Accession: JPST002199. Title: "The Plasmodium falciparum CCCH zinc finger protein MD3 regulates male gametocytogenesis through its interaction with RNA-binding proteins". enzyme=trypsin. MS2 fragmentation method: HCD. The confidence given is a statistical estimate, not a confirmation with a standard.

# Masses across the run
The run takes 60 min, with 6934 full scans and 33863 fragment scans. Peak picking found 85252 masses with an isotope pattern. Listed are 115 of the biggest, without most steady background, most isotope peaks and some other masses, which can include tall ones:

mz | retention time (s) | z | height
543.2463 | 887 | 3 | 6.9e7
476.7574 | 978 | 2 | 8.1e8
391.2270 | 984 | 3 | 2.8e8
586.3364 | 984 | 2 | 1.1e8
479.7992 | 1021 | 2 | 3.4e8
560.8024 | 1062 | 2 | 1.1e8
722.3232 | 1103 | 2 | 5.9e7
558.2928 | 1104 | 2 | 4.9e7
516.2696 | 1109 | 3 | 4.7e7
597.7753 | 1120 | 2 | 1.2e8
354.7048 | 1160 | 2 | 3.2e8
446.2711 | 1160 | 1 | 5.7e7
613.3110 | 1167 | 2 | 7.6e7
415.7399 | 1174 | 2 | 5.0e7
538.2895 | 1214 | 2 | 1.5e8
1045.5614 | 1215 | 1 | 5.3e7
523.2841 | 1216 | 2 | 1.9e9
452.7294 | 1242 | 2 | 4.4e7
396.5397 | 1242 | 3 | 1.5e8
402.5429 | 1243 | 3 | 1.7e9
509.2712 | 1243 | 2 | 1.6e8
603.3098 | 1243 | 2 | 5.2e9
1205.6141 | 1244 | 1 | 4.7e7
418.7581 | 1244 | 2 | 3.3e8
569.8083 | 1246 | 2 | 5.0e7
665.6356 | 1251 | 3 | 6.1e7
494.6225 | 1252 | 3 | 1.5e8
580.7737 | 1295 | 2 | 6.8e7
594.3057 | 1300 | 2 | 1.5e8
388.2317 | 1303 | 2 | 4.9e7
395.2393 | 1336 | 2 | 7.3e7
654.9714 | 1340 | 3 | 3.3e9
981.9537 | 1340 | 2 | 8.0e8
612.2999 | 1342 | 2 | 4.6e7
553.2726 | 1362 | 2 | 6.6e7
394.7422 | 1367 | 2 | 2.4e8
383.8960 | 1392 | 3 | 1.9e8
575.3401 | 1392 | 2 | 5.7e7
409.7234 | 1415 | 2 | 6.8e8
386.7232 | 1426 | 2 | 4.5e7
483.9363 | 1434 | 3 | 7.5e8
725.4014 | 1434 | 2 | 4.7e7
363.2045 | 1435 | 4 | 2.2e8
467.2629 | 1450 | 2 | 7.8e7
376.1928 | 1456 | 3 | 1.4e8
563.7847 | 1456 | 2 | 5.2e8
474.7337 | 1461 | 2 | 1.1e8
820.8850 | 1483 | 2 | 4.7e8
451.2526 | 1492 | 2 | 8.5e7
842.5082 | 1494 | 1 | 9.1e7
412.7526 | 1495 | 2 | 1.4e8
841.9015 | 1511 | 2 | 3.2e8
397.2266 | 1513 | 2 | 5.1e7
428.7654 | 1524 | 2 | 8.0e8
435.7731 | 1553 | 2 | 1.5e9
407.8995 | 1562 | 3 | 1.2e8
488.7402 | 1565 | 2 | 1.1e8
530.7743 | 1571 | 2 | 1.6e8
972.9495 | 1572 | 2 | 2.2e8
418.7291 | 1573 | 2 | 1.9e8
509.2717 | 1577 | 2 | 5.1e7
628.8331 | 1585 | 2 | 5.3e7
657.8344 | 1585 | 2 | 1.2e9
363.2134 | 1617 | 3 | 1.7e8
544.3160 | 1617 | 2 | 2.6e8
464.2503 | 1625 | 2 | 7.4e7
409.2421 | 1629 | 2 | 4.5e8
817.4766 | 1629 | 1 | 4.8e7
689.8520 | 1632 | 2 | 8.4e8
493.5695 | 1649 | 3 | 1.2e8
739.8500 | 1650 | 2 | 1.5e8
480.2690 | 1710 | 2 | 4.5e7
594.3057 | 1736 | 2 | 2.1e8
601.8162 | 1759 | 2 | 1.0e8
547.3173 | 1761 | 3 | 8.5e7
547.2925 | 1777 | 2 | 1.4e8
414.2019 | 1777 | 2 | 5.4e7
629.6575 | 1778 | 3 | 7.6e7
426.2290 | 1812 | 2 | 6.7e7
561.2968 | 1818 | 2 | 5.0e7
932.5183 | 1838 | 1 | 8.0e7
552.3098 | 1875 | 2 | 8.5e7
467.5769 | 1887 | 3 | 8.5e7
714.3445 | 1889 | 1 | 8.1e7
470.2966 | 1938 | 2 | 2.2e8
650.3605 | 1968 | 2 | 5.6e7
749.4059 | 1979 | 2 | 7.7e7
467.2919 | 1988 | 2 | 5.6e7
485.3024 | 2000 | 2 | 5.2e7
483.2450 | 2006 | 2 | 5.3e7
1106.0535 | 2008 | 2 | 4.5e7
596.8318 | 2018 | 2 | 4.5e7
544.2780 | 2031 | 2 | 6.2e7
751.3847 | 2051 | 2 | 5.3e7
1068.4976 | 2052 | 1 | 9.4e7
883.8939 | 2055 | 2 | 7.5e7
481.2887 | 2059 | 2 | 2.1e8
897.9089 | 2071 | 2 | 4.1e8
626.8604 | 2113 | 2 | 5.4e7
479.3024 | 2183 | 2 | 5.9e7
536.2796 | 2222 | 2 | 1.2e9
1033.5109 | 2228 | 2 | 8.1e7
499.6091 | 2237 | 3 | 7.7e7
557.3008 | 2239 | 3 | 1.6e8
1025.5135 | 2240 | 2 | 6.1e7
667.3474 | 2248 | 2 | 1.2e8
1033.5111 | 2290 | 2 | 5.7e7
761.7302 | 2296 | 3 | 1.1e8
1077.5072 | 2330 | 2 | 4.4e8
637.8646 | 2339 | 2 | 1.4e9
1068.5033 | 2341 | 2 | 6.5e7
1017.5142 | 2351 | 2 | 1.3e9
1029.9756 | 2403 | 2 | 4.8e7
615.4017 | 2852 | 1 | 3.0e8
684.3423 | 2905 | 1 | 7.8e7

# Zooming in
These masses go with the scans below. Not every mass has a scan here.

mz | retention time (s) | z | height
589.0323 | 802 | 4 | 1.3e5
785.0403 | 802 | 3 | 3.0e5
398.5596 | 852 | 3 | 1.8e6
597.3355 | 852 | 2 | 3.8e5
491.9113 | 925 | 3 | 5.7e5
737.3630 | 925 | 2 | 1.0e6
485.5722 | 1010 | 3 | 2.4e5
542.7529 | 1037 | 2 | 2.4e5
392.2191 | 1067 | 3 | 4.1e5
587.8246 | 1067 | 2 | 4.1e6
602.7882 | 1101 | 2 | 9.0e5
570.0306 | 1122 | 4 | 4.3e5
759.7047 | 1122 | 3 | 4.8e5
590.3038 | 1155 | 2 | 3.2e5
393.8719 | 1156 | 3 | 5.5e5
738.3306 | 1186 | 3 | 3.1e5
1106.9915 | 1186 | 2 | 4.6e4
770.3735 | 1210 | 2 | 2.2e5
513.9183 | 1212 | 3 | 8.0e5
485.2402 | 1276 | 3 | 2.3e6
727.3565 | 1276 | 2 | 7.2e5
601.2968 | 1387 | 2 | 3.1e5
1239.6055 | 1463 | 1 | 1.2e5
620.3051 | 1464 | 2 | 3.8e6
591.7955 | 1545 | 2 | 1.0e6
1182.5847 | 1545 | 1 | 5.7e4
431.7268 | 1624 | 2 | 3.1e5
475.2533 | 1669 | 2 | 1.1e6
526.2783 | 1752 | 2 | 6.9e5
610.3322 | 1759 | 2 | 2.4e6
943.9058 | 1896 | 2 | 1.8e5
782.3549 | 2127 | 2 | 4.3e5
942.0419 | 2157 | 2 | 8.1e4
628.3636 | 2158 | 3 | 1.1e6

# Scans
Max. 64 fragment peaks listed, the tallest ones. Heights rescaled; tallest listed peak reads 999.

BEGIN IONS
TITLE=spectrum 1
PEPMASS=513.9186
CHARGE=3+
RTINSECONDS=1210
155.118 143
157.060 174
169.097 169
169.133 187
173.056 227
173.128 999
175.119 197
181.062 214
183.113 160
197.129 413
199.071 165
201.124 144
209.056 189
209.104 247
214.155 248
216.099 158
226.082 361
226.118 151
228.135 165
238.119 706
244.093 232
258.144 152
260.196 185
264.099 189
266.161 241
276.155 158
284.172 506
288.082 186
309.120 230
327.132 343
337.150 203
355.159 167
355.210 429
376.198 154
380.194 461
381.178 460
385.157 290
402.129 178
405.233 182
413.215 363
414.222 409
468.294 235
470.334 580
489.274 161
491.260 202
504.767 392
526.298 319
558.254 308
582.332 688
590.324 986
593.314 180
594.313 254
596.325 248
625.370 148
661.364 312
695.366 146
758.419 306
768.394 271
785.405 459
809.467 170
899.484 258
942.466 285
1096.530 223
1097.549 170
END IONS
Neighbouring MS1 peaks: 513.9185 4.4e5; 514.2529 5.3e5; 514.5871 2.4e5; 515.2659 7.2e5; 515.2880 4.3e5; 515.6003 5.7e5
Interpreted peaks: 284.17 [y2 +HK] | 355.21 [y3 +A] | 468.29 [y4 +I] | 582.33 [y5 +N] | 809.47 [y7 +NI] | 405.23 [y7++] | 491.26 [y9++ +GD] | 1096.53 [y10 +D] | 244.09 [b2 +EN] | 266.16 [y2-H2O] | 226.08 [b2-H2O] | 327.13 [b3-H2O] | 216.10 [a2] | 288.08 [int. DGD]
Sequence: ENTVDGDNINIAHK, very strong, 99%

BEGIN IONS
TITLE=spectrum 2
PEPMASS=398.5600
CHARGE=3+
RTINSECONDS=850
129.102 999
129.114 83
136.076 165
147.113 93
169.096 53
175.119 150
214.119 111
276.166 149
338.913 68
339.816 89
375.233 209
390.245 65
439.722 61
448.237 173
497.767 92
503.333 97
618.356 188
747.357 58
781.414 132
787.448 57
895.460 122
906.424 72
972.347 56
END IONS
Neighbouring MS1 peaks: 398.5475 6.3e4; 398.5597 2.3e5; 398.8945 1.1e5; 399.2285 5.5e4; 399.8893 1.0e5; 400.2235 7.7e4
Interpreted peaks: 175.12 [y1 +R] | 276.17 [y2 +T] | 375.23 [y3 +V] | 503.33 [y4 +K] | 618.36 [y5 +D] | 781.41 [y6 +Y] | 895.46 [y7 +N] | 448.24 [y7++] | 497.77 [y8++ +V] | 439.72 [y7-NH3++] | 214.12 [int. VN] | 129.11 [imm R] | 136.08 [imm Y]
Sequence: AKVNYDKVTR, very strong, 99%

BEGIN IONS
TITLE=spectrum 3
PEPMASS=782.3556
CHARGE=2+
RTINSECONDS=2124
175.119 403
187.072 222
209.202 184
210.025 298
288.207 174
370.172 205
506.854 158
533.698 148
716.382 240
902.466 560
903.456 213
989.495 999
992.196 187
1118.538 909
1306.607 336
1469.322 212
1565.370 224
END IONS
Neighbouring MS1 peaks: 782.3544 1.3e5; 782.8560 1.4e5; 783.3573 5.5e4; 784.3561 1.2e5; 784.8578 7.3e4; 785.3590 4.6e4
Interpreted peaks: 175.12 [y1 +R] | 288.21 [y2 +I] | 716.38 [y5 +NWQ] | 902.47 [y6 +W] | 989.50 [y7 +S] | 1118.54 [y8 +E] | 1306.61 [y10 +GM] | 187.07 [int. GE]
Sequence: AGEGMESWNWQIR, very strong, 99%

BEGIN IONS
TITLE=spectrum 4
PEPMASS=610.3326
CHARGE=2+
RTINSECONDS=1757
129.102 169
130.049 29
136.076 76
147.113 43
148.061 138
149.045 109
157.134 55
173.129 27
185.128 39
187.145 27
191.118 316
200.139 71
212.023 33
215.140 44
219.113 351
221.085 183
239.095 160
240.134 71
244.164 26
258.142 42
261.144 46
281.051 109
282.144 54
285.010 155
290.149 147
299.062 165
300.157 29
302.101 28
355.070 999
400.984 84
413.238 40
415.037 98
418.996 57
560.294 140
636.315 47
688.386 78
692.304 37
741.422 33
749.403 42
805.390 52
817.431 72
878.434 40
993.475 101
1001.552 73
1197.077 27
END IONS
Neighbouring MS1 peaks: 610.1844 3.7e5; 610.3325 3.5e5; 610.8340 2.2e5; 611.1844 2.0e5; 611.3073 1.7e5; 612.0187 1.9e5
Interpreted peaks: 148.06 [y1 +E] | 261.14 [y2 +L] | 560.29 [y5 +PTT] | 688.39 [y6 +K] | 817.43 [y7 +E] | 1001.55 [y9 +AL] | 219.11 [b2 +FA] | 290.15 [b3 +A] | 130.05 [y1-H2O] | 191.12 [a2] | 282.14 [int. PTT-H2O] | 300.16 [int. PTT] | 413.24 [int. PTTL]
Sequence: FAALEKPTTLE, very strong, 99%

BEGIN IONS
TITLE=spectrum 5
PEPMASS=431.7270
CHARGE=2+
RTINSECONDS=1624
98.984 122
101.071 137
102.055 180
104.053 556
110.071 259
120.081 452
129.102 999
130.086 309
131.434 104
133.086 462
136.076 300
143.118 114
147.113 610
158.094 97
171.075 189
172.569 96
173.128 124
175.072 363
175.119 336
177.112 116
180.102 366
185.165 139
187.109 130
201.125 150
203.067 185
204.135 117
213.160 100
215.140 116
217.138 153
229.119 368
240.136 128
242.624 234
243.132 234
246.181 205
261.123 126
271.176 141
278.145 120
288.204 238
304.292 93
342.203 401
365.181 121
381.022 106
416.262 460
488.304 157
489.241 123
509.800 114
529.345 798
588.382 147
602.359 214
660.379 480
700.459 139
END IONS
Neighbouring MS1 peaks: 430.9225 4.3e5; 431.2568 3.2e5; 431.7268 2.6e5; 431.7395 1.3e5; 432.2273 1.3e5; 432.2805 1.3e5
Interpreted peaks: 175.12 [y1 +R] | 288.20 [y2 +I] | 416.26 [y3 +Q] | 529.35 [y4 +L] | 660.38 [y5 +M] | 203.07 [b2 +DS] | 158.09 [y1-NH3] | 271.18 [y2-NH3] | 175.07 [a2] | 101.07 [imm Q] | 104.05 [imm M]
Sequence: DSMLQIR, very strong, 98%

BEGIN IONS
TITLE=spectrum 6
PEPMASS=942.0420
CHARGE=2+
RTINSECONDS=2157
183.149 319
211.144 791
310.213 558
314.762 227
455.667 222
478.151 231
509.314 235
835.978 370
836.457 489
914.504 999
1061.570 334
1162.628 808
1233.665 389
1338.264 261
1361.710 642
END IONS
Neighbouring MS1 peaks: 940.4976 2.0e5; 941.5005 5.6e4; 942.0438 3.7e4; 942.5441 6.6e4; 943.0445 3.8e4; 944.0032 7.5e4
Interpreted peaks: 914.50 [y8] | 1061.57 [y9 +F] | 1162.63 [y10 +T] | 1233.67 [y11 +A] | 1361.71 [y12 +Q] | 835.98 [y15++ +PLV] | 310.21 [b3 +LVP] | 183.15 [int. PL-CO] | 211.14 [int. PL]
Sequence: LVPLVQATFPENAVTKR, strong, 90%

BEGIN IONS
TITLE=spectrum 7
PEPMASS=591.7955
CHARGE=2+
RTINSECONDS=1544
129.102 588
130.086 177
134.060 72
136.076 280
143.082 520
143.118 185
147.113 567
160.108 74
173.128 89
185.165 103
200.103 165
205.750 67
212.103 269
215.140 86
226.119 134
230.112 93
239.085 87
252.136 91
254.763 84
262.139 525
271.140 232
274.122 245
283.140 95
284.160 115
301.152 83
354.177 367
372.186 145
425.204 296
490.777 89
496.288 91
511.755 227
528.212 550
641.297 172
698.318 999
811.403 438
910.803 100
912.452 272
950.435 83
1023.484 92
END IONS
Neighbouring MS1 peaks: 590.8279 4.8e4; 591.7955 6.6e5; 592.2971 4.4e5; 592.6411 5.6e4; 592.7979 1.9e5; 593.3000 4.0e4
Interpreted peaks: 147.11 [y1 +K] | 262.14 [y2 +D] | 425.20 [y3 +Y] | 528.21 [y4 +C] | 641.30 [y5 +I] | 698.32 [y6 +G] | 811.40 [y7 +I] | 912.45 [y8 +T] | 143.08 [b2 +AA] | 271.14 [b3 +Q] | 372.19 [b4 +T] | 129.10 [y1-H2O] | 130.09 [y1-NH3] | 1023.48 [y9-NH3] | 511.76 [y9-H2O++] | 354.18 [b4-H2O] | 200.10 [int. AQ] | 212.10 [int. QT-H2O] | 215.14 [int. TI] | 230.11 [int. QT] | 274.12 [int. GIC] | 283.14 [int. AQT-H2O] | 301.15 [int. AQT] | 136.08 [imm Y]
Sequence: AAQTIGICYDK, very strong, 99%

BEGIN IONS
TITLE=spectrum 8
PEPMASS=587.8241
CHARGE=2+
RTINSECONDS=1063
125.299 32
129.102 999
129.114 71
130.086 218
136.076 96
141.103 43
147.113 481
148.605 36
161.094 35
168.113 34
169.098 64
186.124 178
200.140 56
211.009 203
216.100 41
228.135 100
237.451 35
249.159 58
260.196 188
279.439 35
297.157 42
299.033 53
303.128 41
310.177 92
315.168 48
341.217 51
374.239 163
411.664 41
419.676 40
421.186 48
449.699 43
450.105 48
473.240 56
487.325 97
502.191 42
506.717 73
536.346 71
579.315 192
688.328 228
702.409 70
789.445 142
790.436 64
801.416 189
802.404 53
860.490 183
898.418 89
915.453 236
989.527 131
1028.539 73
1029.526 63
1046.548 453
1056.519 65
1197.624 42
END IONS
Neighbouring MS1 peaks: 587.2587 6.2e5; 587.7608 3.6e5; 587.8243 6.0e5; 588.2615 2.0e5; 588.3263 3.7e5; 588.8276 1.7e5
Interpreted peaks: 147.11 [y1 +K] | 260.20 [y2 +L] | 374.24 [y3 +N] | 487.33 [y4 +L] | 702.41 [y6 +SQ] | 789.45 [y7 +S] | 860.49 [y8 +A] | 989.53 [y9 +E] | 1046.55 [y10 +G] | 186.12 [b2 +KG] | 315.17 [b3 +E] | 473.24 [b5 +AS] | 688.33 [b7 +SQ] | 801.42 [b8 +L] | 915.45 [b9 +N] | 1028.54 [b10 +L] | 129.10 [y1-H2O] | 130.09 [y1-NH3] | 1029.53 [y10-NH3] | 168.11 [b2-H2O] | 169.10 [b2-NH3] | 297.16 [b3-H2O] | 898.42 [b9-NH3] | 579.32 [precursor-NH3++] | 200.14 [int. LN-CO] | 216.10 [int. SQ] | 228.14 [int. LN] | 303.13 [int. SSQ] | 341.22 [int. LNL]
Sequence: KGEASSQLNLK, very strong, 99%

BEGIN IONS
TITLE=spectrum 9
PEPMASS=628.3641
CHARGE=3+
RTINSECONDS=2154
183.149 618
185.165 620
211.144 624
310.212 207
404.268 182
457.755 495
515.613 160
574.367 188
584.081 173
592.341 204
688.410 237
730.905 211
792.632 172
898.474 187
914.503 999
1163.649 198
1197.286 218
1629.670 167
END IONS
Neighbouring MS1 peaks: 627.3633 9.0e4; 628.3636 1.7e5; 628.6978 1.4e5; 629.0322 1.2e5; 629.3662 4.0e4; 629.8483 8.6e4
Interpreted peaks: 404.27 [y3 +TKR] | 574.37 [y5 +AV] | 688.41 [y6 +N] | 914.50 [y8 +PE] | 457.76 [y8++] | 730.91 [y13++] | 310.21 [b3 +LVP] | 185.17 [a2] | 183.15 [int. PL-CO] | 211.14 [int. PL]
Sequence: LVPLVQATFPENAVTKR, strong, 90%

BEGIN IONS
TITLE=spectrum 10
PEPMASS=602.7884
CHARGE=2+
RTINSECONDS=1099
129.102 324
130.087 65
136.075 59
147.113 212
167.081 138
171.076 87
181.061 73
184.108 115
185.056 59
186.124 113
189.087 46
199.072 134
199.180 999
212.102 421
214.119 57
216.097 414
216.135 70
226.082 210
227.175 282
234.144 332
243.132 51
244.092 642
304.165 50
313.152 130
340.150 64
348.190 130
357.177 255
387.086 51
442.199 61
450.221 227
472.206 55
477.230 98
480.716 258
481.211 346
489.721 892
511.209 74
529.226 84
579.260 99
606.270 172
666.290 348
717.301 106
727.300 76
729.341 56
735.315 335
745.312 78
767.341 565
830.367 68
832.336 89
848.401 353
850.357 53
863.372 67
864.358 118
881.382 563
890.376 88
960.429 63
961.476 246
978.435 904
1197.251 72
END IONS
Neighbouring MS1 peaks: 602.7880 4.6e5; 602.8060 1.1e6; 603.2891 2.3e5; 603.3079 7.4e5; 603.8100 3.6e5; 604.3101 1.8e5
Interpreted peaks: 147.11 [y1 +K] | 234.14 [y2 +S] | 348.19 [y3 +N] | 477.23 [y4 +E] | 606.27 [y5 +E] | 735.32 [y6 +E] | 848.40 [y7 +I] | 961.48 [y8 +I] | 244.09 [b2 +NE] | 357.18 [b3 +I] | 129.10 [y1-H2O] | 130.09 [y1-NH3] | 216.14 [y2-H2O] | 717.30 [y6-H2O] | 226.08 [b2-H2O] | 340.15 [b3-NH3] | 216.10 [a2]
Sequence: NEIIEEENSK, very strong, 99%

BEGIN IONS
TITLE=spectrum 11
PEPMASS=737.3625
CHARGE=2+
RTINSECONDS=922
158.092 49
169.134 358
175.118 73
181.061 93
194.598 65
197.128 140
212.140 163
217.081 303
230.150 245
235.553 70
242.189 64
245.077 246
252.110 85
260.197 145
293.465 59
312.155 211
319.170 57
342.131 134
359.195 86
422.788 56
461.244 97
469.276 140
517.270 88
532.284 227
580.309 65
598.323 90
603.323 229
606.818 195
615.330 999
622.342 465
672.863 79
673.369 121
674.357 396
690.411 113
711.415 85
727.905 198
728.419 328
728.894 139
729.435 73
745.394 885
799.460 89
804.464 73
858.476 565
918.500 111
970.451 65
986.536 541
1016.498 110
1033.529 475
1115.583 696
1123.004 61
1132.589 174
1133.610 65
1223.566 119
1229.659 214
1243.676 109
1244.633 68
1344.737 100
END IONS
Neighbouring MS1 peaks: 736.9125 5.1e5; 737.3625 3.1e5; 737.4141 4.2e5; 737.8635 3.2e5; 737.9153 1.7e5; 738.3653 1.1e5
Interpreted peaks: 260.20 [y2 +LK] | 690.41 [y6] | 804.46 [y7 +N] | 918.50 [y8 +N] | 1033.53 [y9 +D] | 517.27 [y9++] | 1132.59 [y10 +V] | 1229.66 [y11 +P] | 615.33 [y11++] | 245.08 [b2 +DE] | 342.13 [b3 +P] | 242.19 [y2-H2O] | 1016.50 [y9-NH3] | 1115.58 [y10-NH3] | 606.82 [y11-NH3++] | 217.08 [a2] | 312.16 [int. PVD]
Sequence: DEPVDNNTSNKLK, very strong, 99%
Another precursor seems to contribute: KTKEQIAAAAAASGR [z=2] - 175.12 [y1] | 230.15 [b2] | 319.17 [y3] | 461.24 [y5] | 532.28 [y6] | 603.32 [y7] | 674.36 [y8] | 745.39 [y9] | 858.48 [y10] | 986.54 [y11] | 1243.68 [y13]

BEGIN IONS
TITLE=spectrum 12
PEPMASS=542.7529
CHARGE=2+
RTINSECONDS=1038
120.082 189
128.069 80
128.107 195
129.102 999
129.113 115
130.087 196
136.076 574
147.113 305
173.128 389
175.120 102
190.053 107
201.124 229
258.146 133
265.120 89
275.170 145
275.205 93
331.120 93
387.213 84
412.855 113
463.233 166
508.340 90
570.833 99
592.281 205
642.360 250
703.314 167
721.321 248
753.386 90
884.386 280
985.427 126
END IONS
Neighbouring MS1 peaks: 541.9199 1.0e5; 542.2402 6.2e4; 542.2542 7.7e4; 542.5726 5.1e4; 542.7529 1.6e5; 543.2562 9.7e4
Interpreted peaks: 147.11 [y1 +K] | 275.17 [y2 +Q] | 463.23 [y4 +GM] | 592.28 [y5 +E] | 721.32 [y6 +E] | 884.39 [y7 +Y] | 985.43 [y8 +T] | 201.12 [b2 +VT] | 129.10 [y1-H2O] | 130.09 [y1-NH3] | 258.15 [y2-NH3] | 703.31 [y6-H2O] | 173.13 [a2] | 265.12 [int. TY] | 136.08 [imm Y]
Sequence: VTYEEGMQK, very strong, 99%

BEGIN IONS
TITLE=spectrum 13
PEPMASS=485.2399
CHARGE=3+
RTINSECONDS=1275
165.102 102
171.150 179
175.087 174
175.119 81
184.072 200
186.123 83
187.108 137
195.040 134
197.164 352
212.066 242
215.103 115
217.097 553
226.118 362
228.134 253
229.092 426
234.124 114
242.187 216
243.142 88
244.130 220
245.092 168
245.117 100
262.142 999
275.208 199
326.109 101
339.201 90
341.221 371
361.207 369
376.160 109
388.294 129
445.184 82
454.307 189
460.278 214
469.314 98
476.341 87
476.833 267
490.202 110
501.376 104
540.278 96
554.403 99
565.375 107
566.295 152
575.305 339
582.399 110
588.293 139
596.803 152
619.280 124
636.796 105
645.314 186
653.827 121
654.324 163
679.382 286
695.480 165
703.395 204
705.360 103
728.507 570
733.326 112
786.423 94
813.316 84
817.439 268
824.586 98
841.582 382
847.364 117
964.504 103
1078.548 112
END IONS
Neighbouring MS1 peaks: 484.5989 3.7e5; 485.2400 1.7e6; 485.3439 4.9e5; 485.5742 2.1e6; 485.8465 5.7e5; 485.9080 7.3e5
Interpreted peaks: 262.14 [y2 +DK] | 361.21 [y3 +V] | 460.28 [y4 +V] | 575.31 [y5 +D] | 703.40 [y6 +K] | 817.44 [y7 +N] | 964.50 [y8 +F] | 1078.55 [y9 +N] | 653.83 [y11++ +NN] | 376.16 [b3 +FNN] | 490.20 [b4 +N] | 244.13 [y2-H2O] | 245.12 [y2-NH3] | 588.29 [y10-NH3++] | 645.31 [y11-NH3++] | 245.09 [b2-NH3] | 234.12 [a2] | 654.32 [y11++ M+1]
Sequence: FNNNFNKDVVDK, very strong, 99%

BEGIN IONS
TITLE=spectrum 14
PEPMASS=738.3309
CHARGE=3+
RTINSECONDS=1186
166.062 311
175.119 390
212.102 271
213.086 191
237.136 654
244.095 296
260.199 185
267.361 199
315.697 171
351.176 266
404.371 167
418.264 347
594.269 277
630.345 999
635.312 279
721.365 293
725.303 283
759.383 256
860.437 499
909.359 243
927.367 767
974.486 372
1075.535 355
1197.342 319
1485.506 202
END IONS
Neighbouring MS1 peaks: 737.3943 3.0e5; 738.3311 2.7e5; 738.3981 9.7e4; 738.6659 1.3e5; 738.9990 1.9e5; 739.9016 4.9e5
Interpreted peaks: 260.20 [y2 +LK] | 418.26 [y4 +AS] | 630.35 [y6 +PD] | 759.38 [y7 +E] | 860.44 [y8 +T] | 974.49 [y9 +N] | 1075.54 [y10 +T] | 237.14 [b2 +VH] | 351.18 [b3 +N] | 594.27 [b5 +EN] | 725.30 [b6 +M] | 927.37 [b8 +SD] | 635.31 [y12-NH3++] | 909.36 [b8-H2O] | 212.10 [int. PN] | 213.09 [int. DP] | 244.10 [int. NE]
Sequence: VHNENMSDPNTNTEPDASLK, very strong, 99%

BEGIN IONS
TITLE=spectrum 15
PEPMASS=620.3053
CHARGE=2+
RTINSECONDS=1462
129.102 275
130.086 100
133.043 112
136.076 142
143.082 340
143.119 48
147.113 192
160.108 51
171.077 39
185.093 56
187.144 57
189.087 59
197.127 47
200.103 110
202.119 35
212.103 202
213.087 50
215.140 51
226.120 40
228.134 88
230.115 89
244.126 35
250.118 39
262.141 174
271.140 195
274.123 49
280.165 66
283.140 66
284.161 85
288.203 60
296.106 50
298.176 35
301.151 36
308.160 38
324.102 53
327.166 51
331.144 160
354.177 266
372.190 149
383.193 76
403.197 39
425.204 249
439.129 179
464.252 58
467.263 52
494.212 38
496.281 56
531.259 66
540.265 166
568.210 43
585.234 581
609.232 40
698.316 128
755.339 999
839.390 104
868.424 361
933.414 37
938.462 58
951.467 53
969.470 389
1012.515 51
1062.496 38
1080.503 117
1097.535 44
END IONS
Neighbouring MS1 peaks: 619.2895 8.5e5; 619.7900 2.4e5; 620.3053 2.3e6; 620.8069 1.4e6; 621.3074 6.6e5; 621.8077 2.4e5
Against scan 7, the neutral mass is about 57.02 Da heavier. Shared peaks include scan 7's b2, b3, b4, y1, y2 and y3. Moved by the same mass: that scan's y4 to 585.23, y5 to 698.32, y6 to 755.34, y7 to 868.42, y8 to 969.47.
Interpreted peaks: 147.11 [y1 +K] | 262.14 [y2 +D] | 425.20 [y3 +Y] | 585.23 [y4 +C[Carbamidomethyl]] | 698.32 [y5 +I] | 755.34 [y6 +G] | 868.42 [y7 +I] | 969.47 [y8 +T] | 1097.54 [y9 +Q] | 143.08 [b2 +AA] | 271.14 [b3 +Q] | 372.19 [b4 +T] | 129.10 [y1-H2O] | 130.09 [y1-NH3] | 244.13 [y2-H2O] | 568.21 [y4-NH3] | 951.47 [y8-H2O] | 1080.50 [y9-NH3] | 540.27 [y9-H2O++] | 354.18 [b4-H2O] | 467.26 [b5-H2O] | 187.14 [int. TI-CO] | 197.13 [int. TI-H2O] | 200.10 [int. AQ] | 202.12 [int. QT-CO] | 212.10 [int. QT-H2O] | 215.14 [int. TI] | 230.12 [int. QT] | 274.12 [int. IC[Carbamidomethyl]] | 283.14 [int. AQT-H2O] | 296.11 [int. C[Carbamidomethyl]Y-CO] | 301.15 [int. AQT] | 324.10 [int. C[Carbamidomethyl]Y] | 331.14 [int. GIC[Carbamidomethyl]] | 439.13 [int. C[Carbamidomethyl]YD] | 133.04 [imm C(cam)] | 136.08 [imm Y]
Sequence: AAQTIGIC[Carbamidomethyl]YDK, very strong, 99%

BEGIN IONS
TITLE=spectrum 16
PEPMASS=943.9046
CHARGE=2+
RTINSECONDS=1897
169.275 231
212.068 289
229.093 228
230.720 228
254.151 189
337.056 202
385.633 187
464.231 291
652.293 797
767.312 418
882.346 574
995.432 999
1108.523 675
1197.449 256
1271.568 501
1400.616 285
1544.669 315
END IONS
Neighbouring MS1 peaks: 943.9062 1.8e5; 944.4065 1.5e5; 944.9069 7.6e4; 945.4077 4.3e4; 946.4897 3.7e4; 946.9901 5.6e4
Interpreted peaks: 464.23 [y4] | 652.29 [y6 +GM] | 767.31 [y7 +D] | 882.35 [y8 +D] | 995.43 [y9 +I] | 1108.52 [y10 +L] | 1271.57 [y11 +Y] | 1400.62 [y12 +E] | 1544.67 [y14 +GS] | 229.09 [b2 +NN] | 212.07 [b2-NH3]
Sequence: NNNGSEYLIDDGMGTMR, very strong, 99%

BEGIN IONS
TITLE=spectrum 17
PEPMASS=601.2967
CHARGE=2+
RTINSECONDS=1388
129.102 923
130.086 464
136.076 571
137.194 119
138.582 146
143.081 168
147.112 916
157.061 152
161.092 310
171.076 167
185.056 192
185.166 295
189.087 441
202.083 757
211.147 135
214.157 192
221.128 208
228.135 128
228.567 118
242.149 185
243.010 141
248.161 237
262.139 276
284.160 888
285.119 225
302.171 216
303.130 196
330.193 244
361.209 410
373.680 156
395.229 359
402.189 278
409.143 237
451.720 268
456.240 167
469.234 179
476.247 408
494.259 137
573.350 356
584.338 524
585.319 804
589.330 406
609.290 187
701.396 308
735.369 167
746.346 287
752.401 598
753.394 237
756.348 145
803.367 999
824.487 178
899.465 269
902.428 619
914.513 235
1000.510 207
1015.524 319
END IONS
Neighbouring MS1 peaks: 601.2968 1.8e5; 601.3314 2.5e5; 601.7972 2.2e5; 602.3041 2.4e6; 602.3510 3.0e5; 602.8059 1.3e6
Interpreted peaks: 147.11 [y1 +K] | 248.16 [y2 +T] | 476.25 [y4 +NN] | 589.33 [y5 +I] | 752.40 [y6 +Y] | 899.47 [y7 +F] | 1000.51 [y8 +T] | 202.08 [b2 +SN] | 303.13 [b3 +T] | 129.10 [y1-H2O] | 130.09 [y1-NH3] | 735.37 [y6-NH3] | 185.06 [b2-NH3] | 285.12 [b3-H2O] | 136.08 [imm Y]
Sequence: SNTFYINNTK, very strong, 99%

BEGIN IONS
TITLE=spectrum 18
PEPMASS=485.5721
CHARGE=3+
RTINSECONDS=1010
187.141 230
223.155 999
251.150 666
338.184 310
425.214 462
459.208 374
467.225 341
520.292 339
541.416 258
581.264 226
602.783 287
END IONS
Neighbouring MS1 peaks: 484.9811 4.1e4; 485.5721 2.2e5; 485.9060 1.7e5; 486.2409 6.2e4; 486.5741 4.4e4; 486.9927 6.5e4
Interpreted peaks: 459.21 [y7++] | 602.78 [y10++ +SSI] | 251.15 [b2 +HI] | 338.18 [b3 +S] | 425.21 [b4 +S] | 467.23 [b8++] | 581.26 [b10++ +NN] | 520.29 [b5-H2O] | 223.16 [a2]
Sequence: HISSIHEENNFK, very strong, 99%

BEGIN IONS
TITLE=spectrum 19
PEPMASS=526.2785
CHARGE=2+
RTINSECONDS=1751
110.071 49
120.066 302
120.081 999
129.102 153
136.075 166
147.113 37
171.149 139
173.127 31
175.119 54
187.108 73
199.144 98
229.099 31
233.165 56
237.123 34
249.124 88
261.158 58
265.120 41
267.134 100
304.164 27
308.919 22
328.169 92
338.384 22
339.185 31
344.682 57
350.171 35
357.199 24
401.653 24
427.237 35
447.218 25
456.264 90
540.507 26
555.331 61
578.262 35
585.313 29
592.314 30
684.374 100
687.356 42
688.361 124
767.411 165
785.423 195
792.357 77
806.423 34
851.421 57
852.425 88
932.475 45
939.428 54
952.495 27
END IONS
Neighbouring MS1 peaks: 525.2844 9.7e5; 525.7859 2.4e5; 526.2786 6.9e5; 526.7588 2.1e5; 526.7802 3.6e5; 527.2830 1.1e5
Interpreted peaks: 120.07 [y1 +T] | 267.13 [y2 +F] | 357.20 [b3 +KPM] | 456.26 [b4 +V] | 555.33 [b5 +V] | 684.37 [b6 +E] | 785.42 [b7 +T] | 249.12 [y2-H2O] | 350.17 [y3-H2O] | 339.19 [b3-H2O] | 767.41 [b7-H2O] | 171.15 [int. VV-CO] | 199.14 [int. VV] | 229.10 [int. PM] | 328.17 [int. PMV] | 427.24 [int. PMVV] | 120.08 [imm F]
Sequence: KPMVVETFT, very strong, 99%

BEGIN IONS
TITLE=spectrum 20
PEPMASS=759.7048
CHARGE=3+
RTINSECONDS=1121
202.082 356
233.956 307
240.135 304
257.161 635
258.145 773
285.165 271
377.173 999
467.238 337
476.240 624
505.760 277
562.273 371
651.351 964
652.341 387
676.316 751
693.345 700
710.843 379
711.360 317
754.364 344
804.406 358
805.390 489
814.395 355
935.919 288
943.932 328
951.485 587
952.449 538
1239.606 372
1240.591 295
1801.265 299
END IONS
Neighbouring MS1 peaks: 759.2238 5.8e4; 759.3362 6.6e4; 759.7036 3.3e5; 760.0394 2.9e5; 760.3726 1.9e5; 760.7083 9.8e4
Interpreted peaks: 651.35 [y5] | 1239.61 [y11] | 285.17 [b2 +QR] | 562.27 [b4 +YN] | 676.32 [b5 +N] | 804.41 [b6 +K] | 951.49 [b7 +F] | 476.24 [b7++] | 952.45 [b16++] | 257.16 [y2-H2O] | 258.15 [y2-NH3] | 467.24 [b7-H2O++] | 943.93 [b16-NH3++] | 202.08 [int. SN]
Sequence: QRYNNKFSSSNNSVYNVQK, strong, 85% / something else, very weak, 15%

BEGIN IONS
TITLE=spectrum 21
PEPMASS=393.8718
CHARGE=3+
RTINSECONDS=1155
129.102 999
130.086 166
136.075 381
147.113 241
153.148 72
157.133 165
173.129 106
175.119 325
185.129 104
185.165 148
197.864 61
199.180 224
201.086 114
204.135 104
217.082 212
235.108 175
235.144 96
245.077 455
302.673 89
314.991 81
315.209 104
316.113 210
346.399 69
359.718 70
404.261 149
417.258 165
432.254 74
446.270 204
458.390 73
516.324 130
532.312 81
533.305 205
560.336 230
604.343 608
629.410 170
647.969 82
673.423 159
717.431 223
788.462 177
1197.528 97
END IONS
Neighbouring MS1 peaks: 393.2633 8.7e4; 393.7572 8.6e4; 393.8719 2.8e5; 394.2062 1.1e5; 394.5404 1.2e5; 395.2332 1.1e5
Interpreted peaks: 175.12 [y1 +R] | 404.26 [y3 +TK] | 533.31 [y4 +E] | 604.34 [y5 +A] | 302.67 [y5++] | 717.43 [y6 +I] | 788.46 [y7 +A] | 235.11 [a2] | 316.11 [int. DEA]
Sequence: FDEAIAETKR, very strong, 99%

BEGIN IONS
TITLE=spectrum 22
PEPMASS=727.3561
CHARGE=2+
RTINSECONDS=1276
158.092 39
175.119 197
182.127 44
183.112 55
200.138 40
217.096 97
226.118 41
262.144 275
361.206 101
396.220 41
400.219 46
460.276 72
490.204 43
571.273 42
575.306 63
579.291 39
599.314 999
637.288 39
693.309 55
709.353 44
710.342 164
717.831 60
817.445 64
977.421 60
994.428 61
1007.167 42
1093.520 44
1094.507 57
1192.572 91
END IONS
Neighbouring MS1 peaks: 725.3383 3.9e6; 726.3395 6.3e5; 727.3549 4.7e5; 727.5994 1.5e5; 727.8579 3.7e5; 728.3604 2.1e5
The same neutral mass as scan 13, at another charge and at about the same time. The peaks in common include scan 13's b4, y2, y3, y4, y5 and y7.
Interpreted peaks: 262.14 [y2 +DK] | 361.21 [y3 +V] | 460.28 [y4 +V] | 575.31 [y5 +D] | 817.45 [y7 +NK] | 490.20 [b4] | 994.43 [b8] | 1093.52 [b9 +V] | 1192.57 [b10 +V] | 400.22 [y7-H2O++] | 977.42 [b8-NH3]
Sequence: FNNNFNKDVVDK, very strong, 99%

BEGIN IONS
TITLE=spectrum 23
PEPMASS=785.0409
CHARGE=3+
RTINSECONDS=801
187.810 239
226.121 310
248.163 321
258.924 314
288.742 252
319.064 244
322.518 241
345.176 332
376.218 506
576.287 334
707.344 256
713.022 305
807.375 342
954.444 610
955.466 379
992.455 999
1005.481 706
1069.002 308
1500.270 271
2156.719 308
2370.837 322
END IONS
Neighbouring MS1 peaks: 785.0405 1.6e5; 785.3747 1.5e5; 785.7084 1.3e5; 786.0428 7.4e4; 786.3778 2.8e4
Interpreted peaks: 248.16 [y2 +TK] | 376.22 [y4 +GA] | 576.29 [y6 +AE] | 807.38 [y8 +C[Carbamidomethyl]A] | 992.46 [y10 +GQ] | 954.44 [y20++] | 1069.00 [y22++ +KT] | 345.18 [b3 +TDK]
Sequence: TDKTGASTNAATNKGQC[Carbamidomethyl]AAEGATK, strong, 90%

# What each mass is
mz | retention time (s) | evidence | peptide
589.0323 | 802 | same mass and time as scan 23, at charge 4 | TDKTGASTNAATNKGQC[Carbamidomethyl]AAEGATK
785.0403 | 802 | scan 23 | TDKTGASTNAATNKGQC[Carbamidomethyl]AAEGATK
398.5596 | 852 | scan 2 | AKVNYDKVTR
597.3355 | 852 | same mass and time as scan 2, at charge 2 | AKVNYDKVTR
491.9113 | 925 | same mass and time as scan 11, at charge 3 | DEPVDNNTSNKLK
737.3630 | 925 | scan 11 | DEPVDNNTSNKLK
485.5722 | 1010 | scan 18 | HISSIHEENNFK
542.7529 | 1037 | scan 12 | VTYEEGMQK
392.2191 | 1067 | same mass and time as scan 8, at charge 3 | KGEASSQLNLK
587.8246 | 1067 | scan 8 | KGEASSQLNLK
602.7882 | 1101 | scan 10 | NEIIEEENSK
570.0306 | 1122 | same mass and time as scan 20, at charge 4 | QRYNNKFSSSNNSVYNVQK
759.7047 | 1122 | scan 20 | QRYNNKFSSSNNSVYNVQK
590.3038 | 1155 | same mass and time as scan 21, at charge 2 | FDEAIAETKR
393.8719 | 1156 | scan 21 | FDEAIAETKR
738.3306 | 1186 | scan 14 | VHNENMSDPNTNTEPDASLK
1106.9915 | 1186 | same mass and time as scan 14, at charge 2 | VHNENMSDPNTNTEPDASLK
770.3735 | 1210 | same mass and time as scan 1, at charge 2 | ENTVDGDNINIAHK
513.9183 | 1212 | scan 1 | ENTVDGDNINIAHK
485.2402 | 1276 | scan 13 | FNNNFNKDVVDK
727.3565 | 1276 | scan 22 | FNNNFNKDVVDK
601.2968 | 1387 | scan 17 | SNTFYINNTK
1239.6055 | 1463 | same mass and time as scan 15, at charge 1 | AAQTIGIC[Carbamidomethyl]YDK
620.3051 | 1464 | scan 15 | AAQTIGIC[Carbamidomethyl]YDK
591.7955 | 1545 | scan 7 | AAQTIGICYDK
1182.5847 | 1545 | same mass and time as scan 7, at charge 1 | AAQTIGICYDK
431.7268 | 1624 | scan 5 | DSMLQIR
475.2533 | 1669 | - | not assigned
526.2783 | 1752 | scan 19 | KPMVVETFT
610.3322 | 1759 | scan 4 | FAALEKPTTLE
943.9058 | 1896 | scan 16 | NNNGSEYLIDDGMGTMR
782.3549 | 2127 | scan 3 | AGEGMESWNWQIR
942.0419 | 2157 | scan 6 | LVPLVQATFPENAVTKR
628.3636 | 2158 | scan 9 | LVPLVQATFPENAVTKR